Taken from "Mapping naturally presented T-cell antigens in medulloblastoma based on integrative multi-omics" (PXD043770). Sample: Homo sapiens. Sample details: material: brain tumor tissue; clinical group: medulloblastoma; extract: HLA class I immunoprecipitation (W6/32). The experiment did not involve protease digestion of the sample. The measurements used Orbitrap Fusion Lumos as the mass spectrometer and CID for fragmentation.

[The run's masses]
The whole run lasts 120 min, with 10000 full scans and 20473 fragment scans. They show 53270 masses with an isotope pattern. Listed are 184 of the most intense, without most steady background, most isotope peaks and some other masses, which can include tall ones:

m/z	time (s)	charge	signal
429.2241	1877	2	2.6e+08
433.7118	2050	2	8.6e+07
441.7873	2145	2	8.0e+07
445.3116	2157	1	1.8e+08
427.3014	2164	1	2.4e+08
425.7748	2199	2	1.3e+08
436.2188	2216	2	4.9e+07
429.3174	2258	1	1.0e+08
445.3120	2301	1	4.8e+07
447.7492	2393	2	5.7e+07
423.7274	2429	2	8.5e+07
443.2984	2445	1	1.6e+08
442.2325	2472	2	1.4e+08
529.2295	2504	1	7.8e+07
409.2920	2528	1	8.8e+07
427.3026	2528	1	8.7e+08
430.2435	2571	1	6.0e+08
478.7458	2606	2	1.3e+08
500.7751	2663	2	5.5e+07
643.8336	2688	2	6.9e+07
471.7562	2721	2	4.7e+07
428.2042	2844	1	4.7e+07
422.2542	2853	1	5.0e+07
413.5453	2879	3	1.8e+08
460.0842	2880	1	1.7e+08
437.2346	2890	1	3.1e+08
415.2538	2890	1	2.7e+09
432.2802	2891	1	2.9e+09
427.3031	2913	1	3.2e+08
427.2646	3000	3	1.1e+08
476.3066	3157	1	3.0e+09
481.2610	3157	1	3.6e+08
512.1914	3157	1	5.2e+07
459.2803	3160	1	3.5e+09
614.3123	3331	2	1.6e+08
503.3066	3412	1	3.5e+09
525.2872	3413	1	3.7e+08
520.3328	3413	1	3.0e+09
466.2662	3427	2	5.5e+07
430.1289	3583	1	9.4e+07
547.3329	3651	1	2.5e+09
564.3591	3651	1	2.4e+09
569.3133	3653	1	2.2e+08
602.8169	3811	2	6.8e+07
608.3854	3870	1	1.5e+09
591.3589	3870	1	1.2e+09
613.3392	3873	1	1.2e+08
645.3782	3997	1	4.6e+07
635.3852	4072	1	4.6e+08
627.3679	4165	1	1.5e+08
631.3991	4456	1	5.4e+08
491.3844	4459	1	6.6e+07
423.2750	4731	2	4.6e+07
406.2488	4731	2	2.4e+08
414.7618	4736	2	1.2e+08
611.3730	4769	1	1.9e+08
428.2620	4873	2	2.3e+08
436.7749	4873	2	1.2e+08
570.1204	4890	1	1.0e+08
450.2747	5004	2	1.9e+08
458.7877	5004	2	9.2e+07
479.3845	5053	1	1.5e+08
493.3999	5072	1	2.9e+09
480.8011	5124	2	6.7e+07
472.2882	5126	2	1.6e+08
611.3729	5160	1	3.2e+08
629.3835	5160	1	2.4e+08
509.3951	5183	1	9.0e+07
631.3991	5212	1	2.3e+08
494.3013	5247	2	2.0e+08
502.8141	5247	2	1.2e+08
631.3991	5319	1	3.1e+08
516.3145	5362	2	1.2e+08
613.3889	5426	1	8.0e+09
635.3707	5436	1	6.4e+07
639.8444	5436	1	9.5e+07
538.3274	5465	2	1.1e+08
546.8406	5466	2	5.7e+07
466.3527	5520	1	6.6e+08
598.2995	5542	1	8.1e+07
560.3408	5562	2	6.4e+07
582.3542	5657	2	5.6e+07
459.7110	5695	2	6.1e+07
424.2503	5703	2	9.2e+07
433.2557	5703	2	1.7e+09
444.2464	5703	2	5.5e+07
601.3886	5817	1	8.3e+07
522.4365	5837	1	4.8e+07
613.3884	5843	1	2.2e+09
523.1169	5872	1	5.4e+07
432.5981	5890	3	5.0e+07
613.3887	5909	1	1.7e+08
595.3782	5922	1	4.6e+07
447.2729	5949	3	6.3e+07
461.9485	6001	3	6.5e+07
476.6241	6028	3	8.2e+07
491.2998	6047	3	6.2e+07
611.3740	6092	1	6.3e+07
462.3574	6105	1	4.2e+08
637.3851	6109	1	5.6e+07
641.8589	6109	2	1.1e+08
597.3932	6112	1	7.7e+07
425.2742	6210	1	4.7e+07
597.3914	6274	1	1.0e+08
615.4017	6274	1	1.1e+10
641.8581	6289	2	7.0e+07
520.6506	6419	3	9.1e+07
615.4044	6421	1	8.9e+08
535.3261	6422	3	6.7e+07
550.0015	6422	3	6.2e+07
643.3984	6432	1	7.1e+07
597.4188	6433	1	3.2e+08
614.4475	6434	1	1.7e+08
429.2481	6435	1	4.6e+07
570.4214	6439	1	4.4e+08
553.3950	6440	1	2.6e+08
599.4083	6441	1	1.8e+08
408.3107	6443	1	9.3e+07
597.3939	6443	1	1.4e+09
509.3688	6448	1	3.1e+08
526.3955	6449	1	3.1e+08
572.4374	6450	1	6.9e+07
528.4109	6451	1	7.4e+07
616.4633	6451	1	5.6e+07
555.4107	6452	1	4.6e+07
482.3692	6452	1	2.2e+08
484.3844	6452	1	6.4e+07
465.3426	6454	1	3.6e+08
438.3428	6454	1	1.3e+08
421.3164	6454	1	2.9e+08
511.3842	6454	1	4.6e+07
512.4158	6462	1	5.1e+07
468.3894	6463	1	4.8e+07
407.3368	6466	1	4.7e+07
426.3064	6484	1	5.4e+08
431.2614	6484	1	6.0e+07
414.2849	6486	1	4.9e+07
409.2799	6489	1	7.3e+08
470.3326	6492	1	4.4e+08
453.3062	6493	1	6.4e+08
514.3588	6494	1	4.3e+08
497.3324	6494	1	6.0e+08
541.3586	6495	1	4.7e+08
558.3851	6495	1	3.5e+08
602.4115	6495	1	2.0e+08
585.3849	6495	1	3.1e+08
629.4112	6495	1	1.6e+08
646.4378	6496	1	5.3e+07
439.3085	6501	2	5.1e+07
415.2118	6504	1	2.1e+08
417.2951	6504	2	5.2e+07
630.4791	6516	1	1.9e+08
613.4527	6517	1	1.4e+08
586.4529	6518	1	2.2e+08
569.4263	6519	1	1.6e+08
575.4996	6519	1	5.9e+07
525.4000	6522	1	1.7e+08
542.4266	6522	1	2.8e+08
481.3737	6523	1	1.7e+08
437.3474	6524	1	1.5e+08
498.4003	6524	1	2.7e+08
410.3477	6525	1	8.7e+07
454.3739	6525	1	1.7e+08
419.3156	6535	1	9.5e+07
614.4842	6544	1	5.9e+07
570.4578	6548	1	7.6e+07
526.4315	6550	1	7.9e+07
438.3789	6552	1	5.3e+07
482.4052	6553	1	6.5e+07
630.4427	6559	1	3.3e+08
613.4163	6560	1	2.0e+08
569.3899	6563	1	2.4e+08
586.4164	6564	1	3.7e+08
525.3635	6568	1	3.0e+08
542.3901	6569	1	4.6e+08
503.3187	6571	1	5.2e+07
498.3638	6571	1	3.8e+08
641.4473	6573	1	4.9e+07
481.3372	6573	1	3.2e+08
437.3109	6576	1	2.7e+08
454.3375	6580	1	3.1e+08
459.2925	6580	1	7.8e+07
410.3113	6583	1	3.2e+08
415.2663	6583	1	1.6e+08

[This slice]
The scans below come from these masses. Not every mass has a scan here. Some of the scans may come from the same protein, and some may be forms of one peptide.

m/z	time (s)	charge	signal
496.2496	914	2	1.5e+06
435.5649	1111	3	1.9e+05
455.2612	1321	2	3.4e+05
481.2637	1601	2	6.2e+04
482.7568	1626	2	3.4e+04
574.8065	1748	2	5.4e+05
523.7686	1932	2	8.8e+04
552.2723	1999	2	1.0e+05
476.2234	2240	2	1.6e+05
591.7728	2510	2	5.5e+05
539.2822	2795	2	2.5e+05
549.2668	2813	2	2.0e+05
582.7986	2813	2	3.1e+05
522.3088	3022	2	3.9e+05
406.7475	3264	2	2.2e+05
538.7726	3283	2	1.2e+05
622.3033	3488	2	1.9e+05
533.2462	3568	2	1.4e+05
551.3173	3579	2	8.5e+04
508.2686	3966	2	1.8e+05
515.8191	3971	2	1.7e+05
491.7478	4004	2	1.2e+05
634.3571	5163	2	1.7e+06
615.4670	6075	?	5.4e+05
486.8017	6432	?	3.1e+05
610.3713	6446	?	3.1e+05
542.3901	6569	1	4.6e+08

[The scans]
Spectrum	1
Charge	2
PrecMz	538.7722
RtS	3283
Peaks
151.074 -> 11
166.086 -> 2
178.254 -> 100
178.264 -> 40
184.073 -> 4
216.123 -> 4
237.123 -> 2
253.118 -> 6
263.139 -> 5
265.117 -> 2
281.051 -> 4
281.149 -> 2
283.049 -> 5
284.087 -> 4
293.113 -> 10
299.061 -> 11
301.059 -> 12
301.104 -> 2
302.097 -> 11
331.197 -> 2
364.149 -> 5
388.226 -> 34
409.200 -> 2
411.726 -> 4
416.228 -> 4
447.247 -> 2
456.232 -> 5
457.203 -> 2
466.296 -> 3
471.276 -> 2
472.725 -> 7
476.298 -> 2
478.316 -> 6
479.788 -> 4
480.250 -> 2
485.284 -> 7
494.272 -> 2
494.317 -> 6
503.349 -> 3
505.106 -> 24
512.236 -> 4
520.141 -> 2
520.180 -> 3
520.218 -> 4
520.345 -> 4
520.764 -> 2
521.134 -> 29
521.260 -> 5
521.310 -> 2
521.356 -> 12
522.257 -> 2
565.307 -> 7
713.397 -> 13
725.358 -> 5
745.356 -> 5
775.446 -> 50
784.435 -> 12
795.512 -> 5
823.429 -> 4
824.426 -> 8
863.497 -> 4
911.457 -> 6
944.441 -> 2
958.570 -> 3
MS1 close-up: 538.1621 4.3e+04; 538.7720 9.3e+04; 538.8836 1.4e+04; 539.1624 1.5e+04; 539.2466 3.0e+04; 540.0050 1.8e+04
Leading candidate: DGEPLGRVSF (near certain)
Source protein: Peptidyl-prolyl cis-trans isomerase A (PPIA, P62937)
Peak identities:
166.086	y1
253.118	y2
284.087	b3-H2O
302.097	b3
388.226	y7 2+
456.232	b9 2+
512.236	b5
565.307	y5
725.358	b7
775.446	y7
824.426	b8
911.457	b9

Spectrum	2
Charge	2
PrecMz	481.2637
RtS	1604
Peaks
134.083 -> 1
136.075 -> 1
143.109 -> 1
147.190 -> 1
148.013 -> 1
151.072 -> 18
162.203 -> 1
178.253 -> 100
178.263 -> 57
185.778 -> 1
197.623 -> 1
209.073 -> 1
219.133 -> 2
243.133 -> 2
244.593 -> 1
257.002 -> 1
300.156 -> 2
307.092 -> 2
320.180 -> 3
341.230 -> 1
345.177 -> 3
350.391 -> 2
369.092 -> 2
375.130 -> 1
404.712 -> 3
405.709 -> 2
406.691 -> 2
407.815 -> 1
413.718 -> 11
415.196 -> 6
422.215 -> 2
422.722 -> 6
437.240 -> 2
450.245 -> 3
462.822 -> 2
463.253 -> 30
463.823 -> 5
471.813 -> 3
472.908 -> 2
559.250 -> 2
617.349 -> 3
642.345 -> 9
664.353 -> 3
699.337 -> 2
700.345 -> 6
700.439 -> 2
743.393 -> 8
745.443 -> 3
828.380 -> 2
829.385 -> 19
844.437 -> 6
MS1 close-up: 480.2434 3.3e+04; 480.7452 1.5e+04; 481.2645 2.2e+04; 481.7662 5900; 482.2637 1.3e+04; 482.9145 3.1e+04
Leading candidate: SEKPTVTTV (near certain)
Source protein: Serum paraoxonase/arylesterase 2 (PON2, Q15165)
Peak identities:
219.133	y2
320.180	y3
345.177	b3
413.718	b8-H2O 2+
422.722	b8 2+
617.349	y6
642.345	b6
743.393	b7
745.443	y7
844.437	b8

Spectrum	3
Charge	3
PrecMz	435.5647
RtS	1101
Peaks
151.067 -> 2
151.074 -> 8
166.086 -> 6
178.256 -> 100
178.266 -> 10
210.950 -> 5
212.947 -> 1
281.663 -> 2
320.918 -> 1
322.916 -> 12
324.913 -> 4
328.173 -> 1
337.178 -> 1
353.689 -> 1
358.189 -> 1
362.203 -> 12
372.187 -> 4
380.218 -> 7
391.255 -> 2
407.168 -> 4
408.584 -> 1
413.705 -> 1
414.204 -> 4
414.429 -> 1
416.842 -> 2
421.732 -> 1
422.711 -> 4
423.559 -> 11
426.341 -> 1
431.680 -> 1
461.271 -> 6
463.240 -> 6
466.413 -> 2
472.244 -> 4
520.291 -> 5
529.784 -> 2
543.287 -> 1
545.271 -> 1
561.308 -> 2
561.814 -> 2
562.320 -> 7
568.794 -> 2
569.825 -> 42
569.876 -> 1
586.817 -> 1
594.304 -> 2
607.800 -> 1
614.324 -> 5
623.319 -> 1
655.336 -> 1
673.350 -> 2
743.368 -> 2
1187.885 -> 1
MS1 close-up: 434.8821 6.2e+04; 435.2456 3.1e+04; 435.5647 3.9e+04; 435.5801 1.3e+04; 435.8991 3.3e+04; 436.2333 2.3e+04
Leading candidate: VERSAAETVTKGG (near certain)
Source protein: 10 kDa heat shock protein, mitochondrial (HSPE1, P61604)
Peak identities:
281.663	y6 2+
337.178	y7-H2O 2+
362.203	y4
372.187	b7 2+
413.705	b8-H2O 2+
422.711	b8 2+
461.271	y5
463.240	b9-H2O 2+
529.784	y11-H2O 2+
543.287	b5
562.320	y6
586.817	b11 2+
594.304	y12-H2O 2+
614.324	b6
673.350	y7-H2O
743.368	b7

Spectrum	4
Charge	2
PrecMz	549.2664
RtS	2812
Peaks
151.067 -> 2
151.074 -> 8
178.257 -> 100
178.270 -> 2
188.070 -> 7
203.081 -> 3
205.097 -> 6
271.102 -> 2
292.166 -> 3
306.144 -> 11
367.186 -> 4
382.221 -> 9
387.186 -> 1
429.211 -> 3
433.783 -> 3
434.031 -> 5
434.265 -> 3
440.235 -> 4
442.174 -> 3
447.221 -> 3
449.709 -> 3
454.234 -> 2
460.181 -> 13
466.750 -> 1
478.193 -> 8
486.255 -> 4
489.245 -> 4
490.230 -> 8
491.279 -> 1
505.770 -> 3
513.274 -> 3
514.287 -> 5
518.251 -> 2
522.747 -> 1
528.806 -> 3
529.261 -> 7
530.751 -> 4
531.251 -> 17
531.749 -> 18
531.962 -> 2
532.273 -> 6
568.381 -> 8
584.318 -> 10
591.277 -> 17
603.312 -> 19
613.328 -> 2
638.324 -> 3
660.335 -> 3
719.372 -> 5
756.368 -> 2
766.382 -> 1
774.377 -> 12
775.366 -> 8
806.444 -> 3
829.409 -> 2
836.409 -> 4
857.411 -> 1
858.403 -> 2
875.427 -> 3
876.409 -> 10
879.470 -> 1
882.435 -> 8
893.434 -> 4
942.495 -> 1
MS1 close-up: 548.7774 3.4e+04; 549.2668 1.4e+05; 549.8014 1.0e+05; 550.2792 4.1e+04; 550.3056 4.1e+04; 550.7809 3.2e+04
Leading candidate: QSYKIGDTW (near certain)
Source protein: Fibronectin (FN1, P02751)
Peak identities:
205.097	y1
306.144	y2
387.186	int. IGDT
447.221	b8 2+
460.181	y4-H2O
478.193	y4
489.245	b4-H2O
490.230	b4-NH3
591.277	y5
603.312	b5-NH3
660.335	b6-NH3
719.372	y6
774.377	b7-H2O
775.366	b7-NH3
875.427	b8-H2O
876.409	b8-NH3
882.435	y7
893.434	b8

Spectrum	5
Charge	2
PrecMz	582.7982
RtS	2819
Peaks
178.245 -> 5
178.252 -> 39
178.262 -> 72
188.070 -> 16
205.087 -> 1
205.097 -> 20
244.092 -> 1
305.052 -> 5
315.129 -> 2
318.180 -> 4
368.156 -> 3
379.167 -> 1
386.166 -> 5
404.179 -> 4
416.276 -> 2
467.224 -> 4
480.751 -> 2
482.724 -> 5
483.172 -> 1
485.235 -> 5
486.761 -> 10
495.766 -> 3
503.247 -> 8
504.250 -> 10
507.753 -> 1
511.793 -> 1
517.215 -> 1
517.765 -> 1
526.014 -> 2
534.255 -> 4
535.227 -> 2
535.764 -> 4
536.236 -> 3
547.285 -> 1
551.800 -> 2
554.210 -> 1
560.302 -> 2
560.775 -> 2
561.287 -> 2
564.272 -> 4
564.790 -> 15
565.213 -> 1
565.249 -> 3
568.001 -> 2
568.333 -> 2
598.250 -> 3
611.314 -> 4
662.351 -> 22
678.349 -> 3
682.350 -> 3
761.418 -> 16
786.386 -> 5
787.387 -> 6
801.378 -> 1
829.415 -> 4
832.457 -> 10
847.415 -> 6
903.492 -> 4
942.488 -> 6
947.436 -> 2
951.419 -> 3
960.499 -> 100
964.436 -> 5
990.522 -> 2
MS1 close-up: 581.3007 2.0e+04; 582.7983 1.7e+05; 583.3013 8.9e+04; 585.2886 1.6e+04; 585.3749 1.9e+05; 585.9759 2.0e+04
Leading candidate: SSSAAVKDTLW (near certain)
Source protein: Erbin (ERBIN, Q96RT1)
Peak identities:
205.097	y1
244.092	b3-H2O
315.129	b4-H2O
318.180	y2
386.166	b5-H2O
404.179	b5
480.751	b10 2+
485.235	b6-H2O
486.761	y9-H2O 2+
495.766	y9 2+
503.247	b6
534.255	y4
662.351	y5
761.418	y6
832.457	y7
847.415	b9
903.492	y8
942.488	b10-H2O
960.499	b10
990.522	y9

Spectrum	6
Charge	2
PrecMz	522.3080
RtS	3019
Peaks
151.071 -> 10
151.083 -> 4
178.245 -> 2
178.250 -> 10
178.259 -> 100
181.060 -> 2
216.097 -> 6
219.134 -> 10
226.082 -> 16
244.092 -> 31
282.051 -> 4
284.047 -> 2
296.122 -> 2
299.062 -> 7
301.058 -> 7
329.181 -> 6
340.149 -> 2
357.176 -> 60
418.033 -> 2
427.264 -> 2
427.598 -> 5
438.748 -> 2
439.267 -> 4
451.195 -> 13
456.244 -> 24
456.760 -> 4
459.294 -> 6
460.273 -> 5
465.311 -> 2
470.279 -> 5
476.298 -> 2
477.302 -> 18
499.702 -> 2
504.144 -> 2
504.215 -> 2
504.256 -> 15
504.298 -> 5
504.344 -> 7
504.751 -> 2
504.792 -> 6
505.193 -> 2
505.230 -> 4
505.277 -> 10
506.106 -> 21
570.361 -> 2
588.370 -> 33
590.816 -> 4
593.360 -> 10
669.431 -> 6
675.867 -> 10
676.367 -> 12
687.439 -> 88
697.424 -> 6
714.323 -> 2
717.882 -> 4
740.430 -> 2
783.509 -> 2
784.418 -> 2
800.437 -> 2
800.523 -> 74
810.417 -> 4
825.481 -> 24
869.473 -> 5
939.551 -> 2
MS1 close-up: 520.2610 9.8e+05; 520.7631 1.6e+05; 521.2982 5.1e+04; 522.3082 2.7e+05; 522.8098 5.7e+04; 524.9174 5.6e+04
Leading candidate: NEIVKIQSL (near certain)
Source protein: Ras GTPase-activating-like protein IQGAP2 (IQGAP2, Q13576)
Peak identities:
216.097	a2
219.134	y2
226.082	b2-H2O
244.092	b2
329.181	a3
340.149	b3-NH3
357.176	b3
456.244	b4
456.760	b8 2+
460.273	y4
570.361	y5-H2O
588.370	y5
669.431	y6-H2O
687.439	y6
697.424	b6
800.523	y7
825.481	b7

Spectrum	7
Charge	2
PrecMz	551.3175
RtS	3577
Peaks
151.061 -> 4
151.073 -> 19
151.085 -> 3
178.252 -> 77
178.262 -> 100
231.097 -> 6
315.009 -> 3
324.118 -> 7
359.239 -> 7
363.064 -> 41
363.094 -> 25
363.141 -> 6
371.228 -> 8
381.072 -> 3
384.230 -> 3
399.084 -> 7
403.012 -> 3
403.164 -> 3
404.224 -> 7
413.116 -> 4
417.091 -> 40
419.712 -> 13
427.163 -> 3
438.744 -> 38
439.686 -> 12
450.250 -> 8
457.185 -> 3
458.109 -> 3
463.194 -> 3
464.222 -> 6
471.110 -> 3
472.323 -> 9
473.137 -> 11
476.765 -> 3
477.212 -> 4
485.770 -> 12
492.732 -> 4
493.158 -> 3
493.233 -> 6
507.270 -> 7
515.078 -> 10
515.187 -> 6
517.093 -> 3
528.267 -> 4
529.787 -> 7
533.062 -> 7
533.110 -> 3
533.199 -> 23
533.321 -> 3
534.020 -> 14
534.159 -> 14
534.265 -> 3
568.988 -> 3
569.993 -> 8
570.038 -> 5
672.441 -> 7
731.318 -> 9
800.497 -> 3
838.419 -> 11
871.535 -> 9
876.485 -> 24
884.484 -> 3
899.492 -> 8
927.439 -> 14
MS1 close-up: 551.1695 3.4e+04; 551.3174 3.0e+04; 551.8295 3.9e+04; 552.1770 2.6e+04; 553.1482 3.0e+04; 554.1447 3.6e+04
Leading candidate: TEAQSLLRAL (very likely)
Source protein: Ribosomal protein S6 kinase alpha-1 (RPS6KA1, Q15418)
Peak identities:
231.097	b2
359.239	y3
450.250	b8 2+
472.323	y4
476.765	b9-H2O 2+
485.770	b9 2+
672.441	y6
800.497	y7
871.535	y8
899.492	b8

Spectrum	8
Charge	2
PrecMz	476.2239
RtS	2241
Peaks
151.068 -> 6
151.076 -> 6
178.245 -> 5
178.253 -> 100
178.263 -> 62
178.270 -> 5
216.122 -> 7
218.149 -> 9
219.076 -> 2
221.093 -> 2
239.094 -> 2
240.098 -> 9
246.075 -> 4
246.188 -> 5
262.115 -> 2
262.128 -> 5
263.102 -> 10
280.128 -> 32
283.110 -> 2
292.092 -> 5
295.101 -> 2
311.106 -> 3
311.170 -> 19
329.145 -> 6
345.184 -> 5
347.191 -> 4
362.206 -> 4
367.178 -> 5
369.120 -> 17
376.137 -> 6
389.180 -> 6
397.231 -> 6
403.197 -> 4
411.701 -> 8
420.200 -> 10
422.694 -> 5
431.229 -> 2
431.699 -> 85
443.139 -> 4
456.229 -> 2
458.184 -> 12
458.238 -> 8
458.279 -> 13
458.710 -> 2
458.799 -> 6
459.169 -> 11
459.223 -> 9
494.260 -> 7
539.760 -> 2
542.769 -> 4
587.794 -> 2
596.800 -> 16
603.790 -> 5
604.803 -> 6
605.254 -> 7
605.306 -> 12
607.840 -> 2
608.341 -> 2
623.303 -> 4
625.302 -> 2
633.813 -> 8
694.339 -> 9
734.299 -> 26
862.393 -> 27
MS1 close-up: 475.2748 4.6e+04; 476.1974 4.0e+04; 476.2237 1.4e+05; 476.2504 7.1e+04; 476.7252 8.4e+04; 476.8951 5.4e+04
Leading candidate: [+42.0106]-SQAEFEKA (near certain)
Source protein: Acyl-CoA-binding protein (DBI, P07108)
Peak identities:
218.149	y2
240.098	b2-H2O
329.145	b3
347.191	y3
411.701	y7 2+
422.694	b7-H2O 2+
431.699	b7 2+
458.184	b4
494.260	y4
605.254	b5
623.303	y5
694.339	y6
734.299	b6
862.393	b7

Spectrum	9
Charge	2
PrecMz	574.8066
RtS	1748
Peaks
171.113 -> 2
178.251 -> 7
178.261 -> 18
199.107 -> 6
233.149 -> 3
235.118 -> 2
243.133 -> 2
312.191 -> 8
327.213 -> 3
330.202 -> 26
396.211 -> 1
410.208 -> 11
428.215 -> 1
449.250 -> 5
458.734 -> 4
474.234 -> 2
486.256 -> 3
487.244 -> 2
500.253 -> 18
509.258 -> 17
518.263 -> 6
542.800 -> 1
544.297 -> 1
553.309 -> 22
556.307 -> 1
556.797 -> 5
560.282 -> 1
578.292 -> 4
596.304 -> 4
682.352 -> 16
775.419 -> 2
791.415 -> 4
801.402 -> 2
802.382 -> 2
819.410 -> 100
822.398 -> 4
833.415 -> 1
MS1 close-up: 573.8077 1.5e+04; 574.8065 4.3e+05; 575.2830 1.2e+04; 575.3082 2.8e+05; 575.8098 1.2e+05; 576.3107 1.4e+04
Leading candidate: RVAPEEHPTL (near certain)
Source protein: Actin, alpha skeletal muscle (ACTA1, P68133) (or a close relative)
Peak identities:
171.113	int. VA
199.107	int. PT
233.149	y2
235.118	int. HP
312.191	y3-H2O
327.213	b3
330.202	y3
410.208	b7 2+
449.250	y4-H2O
458.734	b8 2+
500.253	b9-H2O 2+
509.258	b9 2+
553.309	b5
578.292	y5-H2O
596.304	y5
682.352	b6
791.415	a7
801.402	b7-H2O
802.382	b7-NH3
819.410	b7
822.398	y7

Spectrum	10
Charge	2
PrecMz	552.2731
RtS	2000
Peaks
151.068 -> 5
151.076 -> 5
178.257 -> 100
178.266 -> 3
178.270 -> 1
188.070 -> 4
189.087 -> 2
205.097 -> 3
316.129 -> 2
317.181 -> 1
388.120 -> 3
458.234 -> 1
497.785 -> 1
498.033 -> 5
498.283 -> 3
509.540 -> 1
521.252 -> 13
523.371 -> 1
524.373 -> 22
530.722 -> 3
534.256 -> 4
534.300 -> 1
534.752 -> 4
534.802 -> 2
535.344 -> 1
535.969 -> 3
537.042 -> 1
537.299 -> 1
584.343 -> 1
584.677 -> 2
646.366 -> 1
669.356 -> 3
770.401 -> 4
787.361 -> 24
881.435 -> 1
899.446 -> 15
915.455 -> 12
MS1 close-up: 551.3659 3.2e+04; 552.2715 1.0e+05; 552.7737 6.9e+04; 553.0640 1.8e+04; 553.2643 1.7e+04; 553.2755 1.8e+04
Leading candidate: TSKPPGTTEW (near certain)
Source protein: GMP synthase [glutamine-hydrolyzing] (GMPS, P49915)
Peak identities:
189.087	b2
205.097	y1
316.129	y2-H2O
317.181	b3
458.234	y8 2+
669.356	b7
770.401	b8
787.361	y7
881.435	b9-H2O
899.446	b9
915.455	y8

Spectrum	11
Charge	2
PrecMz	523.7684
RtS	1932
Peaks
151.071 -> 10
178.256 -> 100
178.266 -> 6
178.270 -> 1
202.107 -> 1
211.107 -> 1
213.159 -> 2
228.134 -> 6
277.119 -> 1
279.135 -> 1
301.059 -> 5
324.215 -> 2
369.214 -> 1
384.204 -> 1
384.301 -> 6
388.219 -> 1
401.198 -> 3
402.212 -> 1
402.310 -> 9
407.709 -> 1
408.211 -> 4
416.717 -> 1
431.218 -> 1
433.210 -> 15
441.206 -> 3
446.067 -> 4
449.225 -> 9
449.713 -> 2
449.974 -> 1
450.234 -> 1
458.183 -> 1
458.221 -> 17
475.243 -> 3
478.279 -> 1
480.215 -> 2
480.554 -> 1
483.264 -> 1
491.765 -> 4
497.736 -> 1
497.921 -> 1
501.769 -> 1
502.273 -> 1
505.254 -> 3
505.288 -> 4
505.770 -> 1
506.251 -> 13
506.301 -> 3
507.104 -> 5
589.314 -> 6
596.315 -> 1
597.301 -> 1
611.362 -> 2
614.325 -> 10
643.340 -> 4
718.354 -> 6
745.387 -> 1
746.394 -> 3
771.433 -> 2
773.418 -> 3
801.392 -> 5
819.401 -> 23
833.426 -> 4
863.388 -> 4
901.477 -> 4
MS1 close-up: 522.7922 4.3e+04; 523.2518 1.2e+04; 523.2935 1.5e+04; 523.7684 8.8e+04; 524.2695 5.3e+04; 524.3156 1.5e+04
Leading candidate: INTERPGM[+15.9949]L (near certain)
Source protein: Acyl-CoA-binding protein (DBI, P07108)
Peak identities:
211.107	b2-NH3
228.134	b2
279.135	y2
369.214	y4-CH4SO
401.198	y7-H2O 2+
433.210	y4
458.221	b4
589.314	y5
596.315	b5-H2O
597.301	b5-NH3
614.325	b5
718.354	y6
801.392	y7-H2O
819.401	y7

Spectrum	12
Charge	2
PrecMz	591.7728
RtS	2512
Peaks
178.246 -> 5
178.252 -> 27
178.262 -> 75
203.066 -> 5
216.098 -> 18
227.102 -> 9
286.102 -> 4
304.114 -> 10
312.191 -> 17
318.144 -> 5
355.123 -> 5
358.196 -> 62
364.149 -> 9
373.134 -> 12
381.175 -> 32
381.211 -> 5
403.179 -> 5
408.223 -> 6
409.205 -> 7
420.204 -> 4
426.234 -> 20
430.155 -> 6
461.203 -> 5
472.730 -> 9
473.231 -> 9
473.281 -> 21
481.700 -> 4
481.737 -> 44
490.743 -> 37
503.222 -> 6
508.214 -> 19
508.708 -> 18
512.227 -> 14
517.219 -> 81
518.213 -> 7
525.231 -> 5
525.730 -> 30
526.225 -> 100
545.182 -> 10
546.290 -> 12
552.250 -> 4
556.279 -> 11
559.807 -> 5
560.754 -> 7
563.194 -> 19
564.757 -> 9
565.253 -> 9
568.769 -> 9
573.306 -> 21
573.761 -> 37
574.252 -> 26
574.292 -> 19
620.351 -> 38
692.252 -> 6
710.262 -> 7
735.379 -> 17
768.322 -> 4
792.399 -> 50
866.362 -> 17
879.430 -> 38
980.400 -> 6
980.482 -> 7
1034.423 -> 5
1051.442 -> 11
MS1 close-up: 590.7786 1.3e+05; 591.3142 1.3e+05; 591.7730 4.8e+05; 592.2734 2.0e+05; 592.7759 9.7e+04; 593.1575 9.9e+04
Leading candidate: SDTSGDFRNAL (near certain)
Source protein: Annexin A1 (ANXA1, P04083)
Peak identities:
203.066	b2
286.102	b3-H2O
304.114	b3
373.134	b4-H2O
430.155	b5-H2O
473.281	y4
481.700	b9-H2O 2+
481.737	y9-H2O 2+
490.743	y9 2+
517.219	b10-H2O 2+
526.225	b10 2+
545.182	b6-H2O
563.194	b6
620.351	y5
692.252	b7-H2O
710.262	b7
735.379	y6
792.399	y7
866.362	b8
879.430	y8
980.400	b9
980.482	y9
1034.423	b10-NH3
1051.442	b10

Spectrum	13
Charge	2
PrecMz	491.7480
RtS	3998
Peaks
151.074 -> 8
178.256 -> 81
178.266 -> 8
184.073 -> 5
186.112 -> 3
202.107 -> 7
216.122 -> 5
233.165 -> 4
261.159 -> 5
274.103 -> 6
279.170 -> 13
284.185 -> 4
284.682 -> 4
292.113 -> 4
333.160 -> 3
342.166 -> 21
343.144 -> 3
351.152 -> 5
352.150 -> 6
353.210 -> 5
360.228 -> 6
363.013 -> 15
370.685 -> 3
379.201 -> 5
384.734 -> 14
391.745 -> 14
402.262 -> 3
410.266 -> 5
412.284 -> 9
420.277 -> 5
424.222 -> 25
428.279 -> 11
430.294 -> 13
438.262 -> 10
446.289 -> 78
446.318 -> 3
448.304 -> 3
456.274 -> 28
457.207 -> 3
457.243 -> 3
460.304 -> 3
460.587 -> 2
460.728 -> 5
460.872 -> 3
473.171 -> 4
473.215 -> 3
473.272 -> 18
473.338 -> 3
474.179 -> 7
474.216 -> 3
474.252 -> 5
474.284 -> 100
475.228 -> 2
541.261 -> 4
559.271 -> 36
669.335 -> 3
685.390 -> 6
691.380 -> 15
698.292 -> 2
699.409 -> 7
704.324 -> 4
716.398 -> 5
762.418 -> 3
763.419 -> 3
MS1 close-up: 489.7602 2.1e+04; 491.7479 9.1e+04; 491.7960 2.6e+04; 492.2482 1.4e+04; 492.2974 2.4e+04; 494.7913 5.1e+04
Leading candidate: FLYPGLADS (near certain)
Source protein: Complement C2 (C2, P06681)
Peak identities:
233.165	a2
261.159	b2
274.103	y3-H2O
292.113	y3
424.222	b3
541.261	y6-H2O
559.271	y6
691.380	b6
704.324	y7-H2O
762.418	b7

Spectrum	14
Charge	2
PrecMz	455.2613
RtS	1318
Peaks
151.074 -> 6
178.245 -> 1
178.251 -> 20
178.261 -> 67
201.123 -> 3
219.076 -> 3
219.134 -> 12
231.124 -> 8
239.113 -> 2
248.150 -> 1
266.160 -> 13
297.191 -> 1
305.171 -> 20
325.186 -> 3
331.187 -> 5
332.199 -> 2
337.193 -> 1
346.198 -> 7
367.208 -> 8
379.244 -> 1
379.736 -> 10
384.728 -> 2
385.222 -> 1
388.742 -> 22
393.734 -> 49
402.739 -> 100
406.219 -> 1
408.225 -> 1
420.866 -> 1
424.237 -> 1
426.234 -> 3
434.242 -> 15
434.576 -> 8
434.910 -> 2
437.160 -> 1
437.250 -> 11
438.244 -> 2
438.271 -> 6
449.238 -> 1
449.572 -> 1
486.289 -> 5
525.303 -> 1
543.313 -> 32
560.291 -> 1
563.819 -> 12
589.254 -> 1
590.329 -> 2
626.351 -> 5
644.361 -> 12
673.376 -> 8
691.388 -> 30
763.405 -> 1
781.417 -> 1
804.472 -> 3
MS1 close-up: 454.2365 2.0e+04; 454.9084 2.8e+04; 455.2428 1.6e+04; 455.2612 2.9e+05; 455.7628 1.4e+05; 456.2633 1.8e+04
Leading candidate: KHTGPGILS (likely); or KHTGPGLLS (long shot)
Source protein: Peptidyl-prolyl cis-trans isomerase A (PPIA, P62937) (or a close relative)
Peak identities for the leading candidate:
201.123	y2-H2O
219.134	y2
239.113	int. HT
248.150	b2-H2O
266.160	b2
325.186	int. GPGI
337.193	b7-H2O 2+
346.198	b7 2+
367.208	b3
393.734	b8-H2O 2+
402.739	b8 2+
406.219	b4-H2O
486.289	y5
525.303	y6-H2O
543.313	y6
560.291	b6-H2O
626.351	y7-H2O
644.361	y7
673.376	b7-H2O
691.388	b7
763.405	y8-H2O
781.417	y8
804.472	b8

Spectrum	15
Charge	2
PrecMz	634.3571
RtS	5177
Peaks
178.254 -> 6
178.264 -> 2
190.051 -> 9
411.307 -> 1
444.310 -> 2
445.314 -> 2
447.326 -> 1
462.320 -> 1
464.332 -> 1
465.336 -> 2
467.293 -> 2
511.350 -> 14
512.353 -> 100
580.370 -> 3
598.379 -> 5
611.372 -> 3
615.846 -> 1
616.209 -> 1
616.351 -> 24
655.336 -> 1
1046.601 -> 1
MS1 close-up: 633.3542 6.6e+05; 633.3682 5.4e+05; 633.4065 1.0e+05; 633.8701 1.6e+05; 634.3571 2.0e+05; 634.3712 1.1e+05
Leading candidate: unidentified

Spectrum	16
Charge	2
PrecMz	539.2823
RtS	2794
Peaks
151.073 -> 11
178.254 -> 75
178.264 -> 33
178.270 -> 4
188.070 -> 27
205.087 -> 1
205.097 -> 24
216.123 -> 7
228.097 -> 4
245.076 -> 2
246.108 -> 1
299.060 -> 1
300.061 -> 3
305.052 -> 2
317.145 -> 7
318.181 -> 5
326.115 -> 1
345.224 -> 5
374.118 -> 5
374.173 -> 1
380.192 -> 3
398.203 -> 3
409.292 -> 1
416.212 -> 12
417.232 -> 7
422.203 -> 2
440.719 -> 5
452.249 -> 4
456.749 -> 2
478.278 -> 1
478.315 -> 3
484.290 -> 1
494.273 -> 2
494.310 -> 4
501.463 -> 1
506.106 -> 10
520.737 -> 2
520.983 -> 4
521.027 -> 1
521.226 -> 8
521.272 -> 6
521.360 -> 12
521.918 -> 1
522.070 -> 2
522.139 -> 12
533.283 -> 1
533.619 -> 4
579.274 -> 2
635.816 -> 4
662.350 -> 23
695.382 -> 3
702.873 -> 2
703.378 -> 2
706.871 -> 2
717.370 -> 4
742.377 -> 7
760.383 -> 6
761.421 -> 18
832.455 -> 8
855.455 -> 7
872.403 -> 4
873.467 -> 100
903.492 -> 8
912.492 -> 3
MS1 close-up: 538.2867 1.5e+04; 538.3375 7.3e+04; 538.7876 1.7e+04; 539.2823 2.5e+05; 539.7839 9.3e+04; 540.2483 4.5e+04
Relative to scan 5, the neutral mass is about 87.03 Da lighter. Recurring here: scan 5's y1, y2, y5, y6, y7 and y8. Shifted by that mass, divided by the ion's charge: that scan's b5 to 317.145 (b4 here), b6 to 416.212 (b5 here), b9 to 760.383 (b8 here), b10 to 873.467 (b9 here), y9 2+ to 452.249 (y8 2+ here).
Leading candidate: SSAAVKDTLW (near certain)
Source protein: Erbin (ERBIN, Q96RT1)
Peak identities:
205.097	y1
228.097	b3-H2O
246.108	b3
317.145	b4
318.181	y2
398.203	b5-H2O
416.212	b5
452.249	y8 2+
662.350	y5
742.377	b8-H2O
760.383	b8
761.421	y6
832.455	y7
855.455	b9-H2O
873.467	b9
903.492	y8

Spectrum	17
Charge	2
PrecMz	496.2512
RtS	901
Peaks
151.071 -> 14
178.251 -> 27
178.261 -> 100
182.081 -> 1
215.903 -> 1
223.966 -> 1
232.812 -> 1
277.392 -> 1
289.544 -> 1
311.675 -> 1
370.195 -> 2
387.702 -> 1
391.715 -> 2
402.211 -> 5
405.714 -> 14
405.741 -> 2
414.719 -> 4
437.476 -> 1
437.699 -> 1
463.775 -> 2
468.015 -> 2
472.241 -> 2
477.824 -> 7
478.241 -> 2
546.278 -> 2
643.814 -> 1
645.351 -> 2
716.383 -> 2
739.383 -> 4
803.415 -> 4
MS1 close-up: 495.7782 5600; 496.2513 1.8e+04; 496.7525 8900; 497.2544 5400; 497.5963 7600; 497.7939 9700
Leading candidate: STSAVRHAY (near certain)
Source protein: Stalled ribosome sensor GCN1 (GCN1, Q92616)
Peak identities:
182.081	y1
370.195	b7 2+
402.211	y7 2+
405.714	b8 2+
546.278	y4
645.351	y5
716.383	y6
739.383	b7
803.415	y7

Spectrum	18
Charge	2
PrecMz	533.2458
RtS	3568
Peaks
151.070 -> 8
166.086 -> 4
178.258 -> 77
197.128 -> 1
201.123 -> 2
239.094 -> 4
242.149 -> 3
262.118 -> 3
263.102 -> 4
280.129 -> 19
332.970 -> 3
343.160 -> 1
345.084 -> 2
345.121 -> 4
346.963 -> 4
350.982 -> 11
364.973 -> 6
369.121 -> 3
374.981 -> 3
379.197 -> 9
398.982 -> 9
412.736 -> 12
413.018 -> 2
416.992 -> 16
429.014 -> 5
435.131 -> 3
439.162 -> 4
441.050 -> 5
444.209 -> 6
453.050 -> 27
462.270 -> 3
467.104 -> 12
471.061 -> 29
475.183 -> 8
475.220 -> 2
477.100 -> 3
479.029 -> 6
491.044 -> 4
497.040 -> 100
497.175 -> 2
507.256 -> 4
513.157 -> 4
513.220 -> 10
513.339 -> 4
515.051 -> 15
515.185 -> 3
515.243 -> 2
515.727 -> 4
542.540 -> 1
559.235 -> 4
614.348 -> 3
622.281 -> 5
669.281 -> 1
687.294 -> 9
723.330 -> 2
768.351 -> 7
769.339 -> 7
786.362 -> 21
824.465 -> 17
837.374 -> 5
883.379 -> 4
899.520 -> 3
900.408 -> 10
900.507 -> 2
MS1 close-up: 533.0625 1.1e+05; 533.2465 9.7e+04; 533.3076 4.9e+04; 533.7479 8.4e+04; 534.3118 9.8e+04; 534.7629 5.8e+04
Leading candidate: DINTDGAVNF (near certain)
Source protein: Protein S100-A8 (S100A8, P05109)
Peak identities:
166.086	y1
201.123	a2
262.118	y2-H2O
263.102	y2-NH3
280.129	y2
343.160	b3
379.197	y3
444.209	b4
507.256	y5
559.235	b5
622.281	y6
669.281	b7-H2O
687.294	b7
723.330	y7
768.351	b8-H2O
769.339	b8-NH3
786.362	b8
837.374	y8
883.379	b9-NH3
900.408	b9

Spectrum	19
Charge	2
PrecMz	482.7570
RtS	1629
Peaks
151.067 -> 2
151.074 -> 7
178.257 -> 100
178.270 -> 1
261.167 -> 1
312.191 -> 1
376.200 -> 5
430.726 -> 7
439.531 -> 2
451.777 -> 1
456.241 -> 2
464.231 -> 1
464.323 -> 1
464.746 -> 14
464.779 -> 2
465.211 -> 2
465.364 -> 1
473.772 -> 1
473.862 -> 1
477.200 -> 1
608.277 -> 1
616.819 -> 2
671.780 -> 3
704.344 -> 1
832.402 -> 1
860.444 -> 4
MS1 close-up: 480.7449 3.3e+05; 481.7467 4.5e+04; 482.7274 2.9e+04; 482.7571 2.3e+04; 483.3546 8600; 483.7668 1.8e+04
Leading candidate: unassigned

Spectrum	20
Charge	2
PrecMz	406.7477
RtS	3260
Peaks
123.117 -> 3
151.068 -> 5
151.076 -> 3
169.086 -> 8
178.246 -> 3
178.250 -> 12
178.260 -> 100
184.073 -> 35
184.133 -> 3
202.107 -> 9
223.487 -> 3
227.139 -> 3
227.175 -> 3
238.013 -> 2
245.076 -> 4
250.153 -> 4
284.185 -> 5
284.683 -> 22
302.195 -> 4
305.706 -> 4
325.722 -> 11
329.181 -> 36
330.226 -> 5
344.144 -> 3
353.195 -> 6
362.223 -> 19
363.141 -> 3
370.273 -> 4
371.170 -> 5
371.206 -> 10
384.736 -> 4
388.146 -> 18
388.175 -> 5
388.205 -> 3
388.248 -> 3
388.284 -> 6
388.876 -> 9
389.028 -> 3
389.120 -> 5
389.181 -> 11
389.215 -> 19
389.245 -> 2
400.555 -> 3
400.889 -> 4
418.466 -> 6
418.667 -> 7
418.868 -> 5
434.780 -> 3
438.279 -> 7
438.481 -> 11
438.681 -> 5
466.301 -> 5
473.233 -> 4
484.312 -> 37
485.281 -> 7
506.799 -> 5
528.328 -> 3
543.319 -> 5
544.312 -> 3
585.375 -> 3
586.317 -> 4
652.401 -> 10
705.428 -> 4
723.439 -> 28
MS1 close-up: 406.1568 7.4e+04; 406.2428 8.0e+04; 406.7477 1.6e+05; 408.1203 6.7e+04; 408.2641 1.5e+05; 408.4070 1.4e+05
Leading candidate: LLLGSPAAA (near certain)
Source protein: Seizure 6-like protein (SEZ6L, Q9BYH1)
Peak identities:
227.175	b2
329.181	y4
466.301	b5-H2O
473.233	y6
484.312	b5
586.317	y7
652.401	b7
705.428	b8-H2O
723.439	b8

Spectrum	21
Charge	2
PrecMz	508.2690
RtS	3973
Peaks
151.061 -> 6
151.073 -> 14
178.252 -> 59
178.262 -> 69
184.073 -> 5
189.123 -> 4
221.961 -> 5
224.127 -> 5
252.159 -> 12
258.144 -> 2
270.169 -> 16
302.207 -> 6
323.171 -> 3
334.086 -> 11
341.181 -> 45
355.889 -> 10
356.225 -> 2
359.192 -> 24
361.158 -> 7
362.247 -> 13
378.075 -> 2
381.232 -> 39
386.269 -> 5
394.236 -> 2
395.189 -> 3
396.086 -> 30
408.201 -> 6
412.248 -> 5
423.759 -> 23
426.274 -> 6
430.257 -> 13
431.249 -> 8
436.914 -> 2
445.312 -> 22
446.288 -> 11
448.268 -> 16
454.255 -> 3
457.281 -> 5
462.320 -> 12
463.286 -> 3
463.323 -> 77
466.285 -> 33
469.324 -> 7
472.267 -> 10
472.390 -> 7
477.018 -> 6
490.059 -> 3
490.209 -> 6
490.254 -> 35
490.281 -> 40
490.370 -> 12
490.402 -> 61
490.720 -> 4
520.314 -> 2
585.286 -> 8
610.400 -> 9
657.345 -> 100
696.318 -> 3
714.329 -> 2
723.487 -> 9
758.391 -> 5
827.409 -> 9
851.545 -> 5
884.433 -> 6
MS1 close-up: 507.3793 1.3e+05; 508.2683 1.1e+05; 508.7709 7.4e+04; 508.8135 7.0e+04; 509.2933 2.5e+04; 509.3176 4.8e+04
Leading candidate: GISTPEELGL (near certain)
Source protein: Cytochrome c oxidase subunit 5A, mitochondrial (COX5A, P20674)
Peak identities:
189.123	y2
258.144	b3
302.207	y3
341.181	b4-H2O
359.192	b4
431.249	y4
585.286	b6
657.345	y6
696.318	b7-H2O
714.329	b7
758.391	y7
827.409	b8
884.433	b9
Looks chimeric with: RVAAVLLQF/2 at m/z 508.82, with y4 520.314, b6 610.400, b7 723.487, b8 851.545

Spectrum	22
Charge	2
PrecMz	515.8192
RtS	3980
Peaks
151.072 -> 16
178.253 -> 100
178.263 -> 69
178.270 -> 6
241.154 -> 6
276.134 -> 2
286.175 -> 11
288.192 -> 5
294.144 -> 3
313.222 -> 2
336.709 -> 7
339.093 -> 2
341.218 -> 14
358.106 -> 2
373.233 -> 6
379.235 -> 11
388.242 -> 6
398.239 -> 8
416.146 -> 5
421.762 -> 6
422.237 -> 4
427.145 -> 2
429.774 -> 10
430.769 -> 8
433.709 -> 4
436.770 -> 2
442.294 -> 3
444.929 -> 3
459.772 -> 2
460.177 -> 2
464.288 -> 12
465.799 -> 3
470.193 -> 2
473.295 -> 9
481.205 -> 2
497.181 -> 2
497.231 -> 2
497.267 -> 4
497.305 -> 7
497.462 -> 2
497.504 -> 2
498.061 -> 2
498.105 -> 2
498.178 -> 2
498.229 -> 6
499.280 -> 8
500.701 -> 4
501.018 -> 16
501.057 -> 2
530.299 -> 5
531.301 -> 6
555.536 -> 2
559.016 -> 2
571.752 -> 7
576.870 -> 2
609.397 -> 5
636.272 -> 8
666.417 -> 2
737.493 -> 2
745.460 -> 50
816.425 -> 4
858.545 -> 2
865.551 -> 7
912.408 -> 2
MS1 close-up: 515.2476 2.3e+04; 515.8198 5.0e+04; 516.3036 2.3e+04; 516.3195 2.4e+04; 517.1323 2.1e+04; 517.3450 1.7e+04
Leading candidate: TALPLLKQF (near certain)
Source protein: RNA 3'-terminal phosphate cyclase-like protein (RCL1, Q9Y2P8)
Peak identities:
276.134	y2-H2O
286.175	b3
294.144	y2
373.233	y6 2+
422.237	y3
429.774	y7 2+
609.397	b6
737.493	b7
745.460	y6
858.545	y7
865.551	b8

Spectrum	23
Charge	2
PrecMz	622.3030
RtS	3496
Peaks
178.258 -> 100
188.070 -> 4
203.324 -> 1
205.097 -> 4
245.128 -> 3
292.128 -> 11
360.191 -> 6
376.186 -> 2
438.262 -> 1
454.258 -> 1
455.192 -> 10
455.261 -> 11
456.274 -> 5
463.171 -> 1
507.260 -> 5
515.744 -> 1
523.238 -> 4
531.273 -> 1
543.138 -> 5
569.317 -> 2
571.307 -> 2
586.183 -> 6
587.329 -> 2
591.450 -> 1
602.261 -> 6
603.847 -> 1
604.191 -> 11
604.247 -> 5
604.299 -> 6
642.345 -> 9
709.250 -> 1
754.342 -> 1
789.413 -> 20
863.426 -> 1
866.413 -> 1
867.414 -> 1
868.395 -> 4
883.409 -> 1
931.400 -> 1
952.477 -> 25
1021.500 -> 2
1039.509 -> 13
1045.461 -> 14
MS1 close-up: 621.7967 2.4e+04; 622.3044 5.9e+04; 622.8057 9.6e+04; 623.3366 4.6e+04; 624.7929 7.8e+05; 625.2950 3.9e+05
Leading candidate: VVKEDAFYSW (near certain)
Source protein: Eukaryotic translation initiation factor 4 gamma 1 (EIF4G1, Q04637)
Peak identities:
205.097	y1
292.128	y2
455.192	y3
523.238	y8 2+
571.307	b5
602.261	y4
642.345	b6
789.413	b7
952.477	b8
1021.500	b9-H2O
1039.509	b9
1045.461	y8

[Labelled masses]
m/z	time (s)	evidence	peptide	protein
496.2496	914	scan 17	STSAVRHAY	GCN1
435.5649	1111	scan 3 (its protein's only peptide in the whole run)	VERSAAETVTKGG	HSPE1 (rests on one peptide)
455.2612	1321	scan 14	KHTGPGILS (I or L uncertain)	PPIA (or a close relative)
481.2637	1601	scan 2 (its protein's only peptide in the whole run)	SEKPTVTTV	PON2 (rests on one peptide)
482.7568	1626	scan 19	not assigned	-
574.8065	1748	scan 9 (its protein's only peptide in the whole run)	RVAPEEHPTL	ACTA1 (or a close relative) (rests on one peptide)
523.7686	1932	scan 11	INTERPGM[+15.9949]L	DBI
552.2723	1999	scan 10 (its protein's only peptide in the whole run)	TSKPPGTTEW	GMPS (rests on one peptide)
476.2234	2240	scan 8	[+42.0106]-SQAEFEKA	DBI
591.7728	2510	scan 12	SDTSGDFRNAL	ANXA1
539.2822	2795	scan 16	SSAAVKDTLW	ERBIN
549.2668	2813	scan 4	QSYKIGDTW	FN1
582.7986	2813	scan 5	SSSAAVKDTLW	ERBIN
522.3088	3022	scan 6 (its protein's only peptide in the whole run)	NEIVKIQSL	IQGAP2 (rests on one peptide)
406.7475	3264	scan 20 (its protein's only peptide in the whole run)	LLLGSPAAA	SEZ6L (rests on one peptide)
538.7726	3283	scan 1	DGEPLGRVSF	PPIA
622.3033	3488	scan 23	VVKEDAFYSW	EIF4G1
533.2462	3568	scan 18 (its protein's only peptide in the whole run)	DINTDGAVNF	S100A8 (rests on one peptide)
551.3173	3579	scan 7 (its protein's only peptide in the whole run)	TEAQSLLRAL	RPS6KA1 (rests on one peptide)
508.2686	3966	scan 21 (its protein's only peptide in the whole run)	GISTPEELGL	COX5A (rests on one peptide)
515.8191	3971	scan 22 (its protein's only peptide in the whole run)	TALPLLKQF	RCL1 (rests on one peptide)
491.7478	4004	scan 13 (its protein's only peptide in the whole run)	FLYPGLADS	C2 (rests on one peptide)
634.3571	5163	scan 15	not assigned	-
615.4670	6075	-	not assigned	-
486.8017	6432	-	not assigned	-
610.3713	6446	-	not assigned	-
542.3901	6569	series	probably a PEG-type polymer or detergent, in a series with steps of C2H4O	-

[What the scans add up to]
- Scans 1 and 14: 2 peptides of Peptidyl-prolyl cis-trans isomerase A (PPIA, P62937). These scans cover residues 13-22 and 91-99 of its 165 residues. 1 of the peptides could also come from a close relative.
- Scans 5 and 16: 2 peptides of Erbin (ERBIN, Q96RT1). These scans cover residues 982-992 of its 1412 residues.
- Scans 8 and 11: 2 peptides of Acyl-CoA-binding protein (DBI, P07108). These scans cover residues 2-9 and 40-48 of its 87 residues.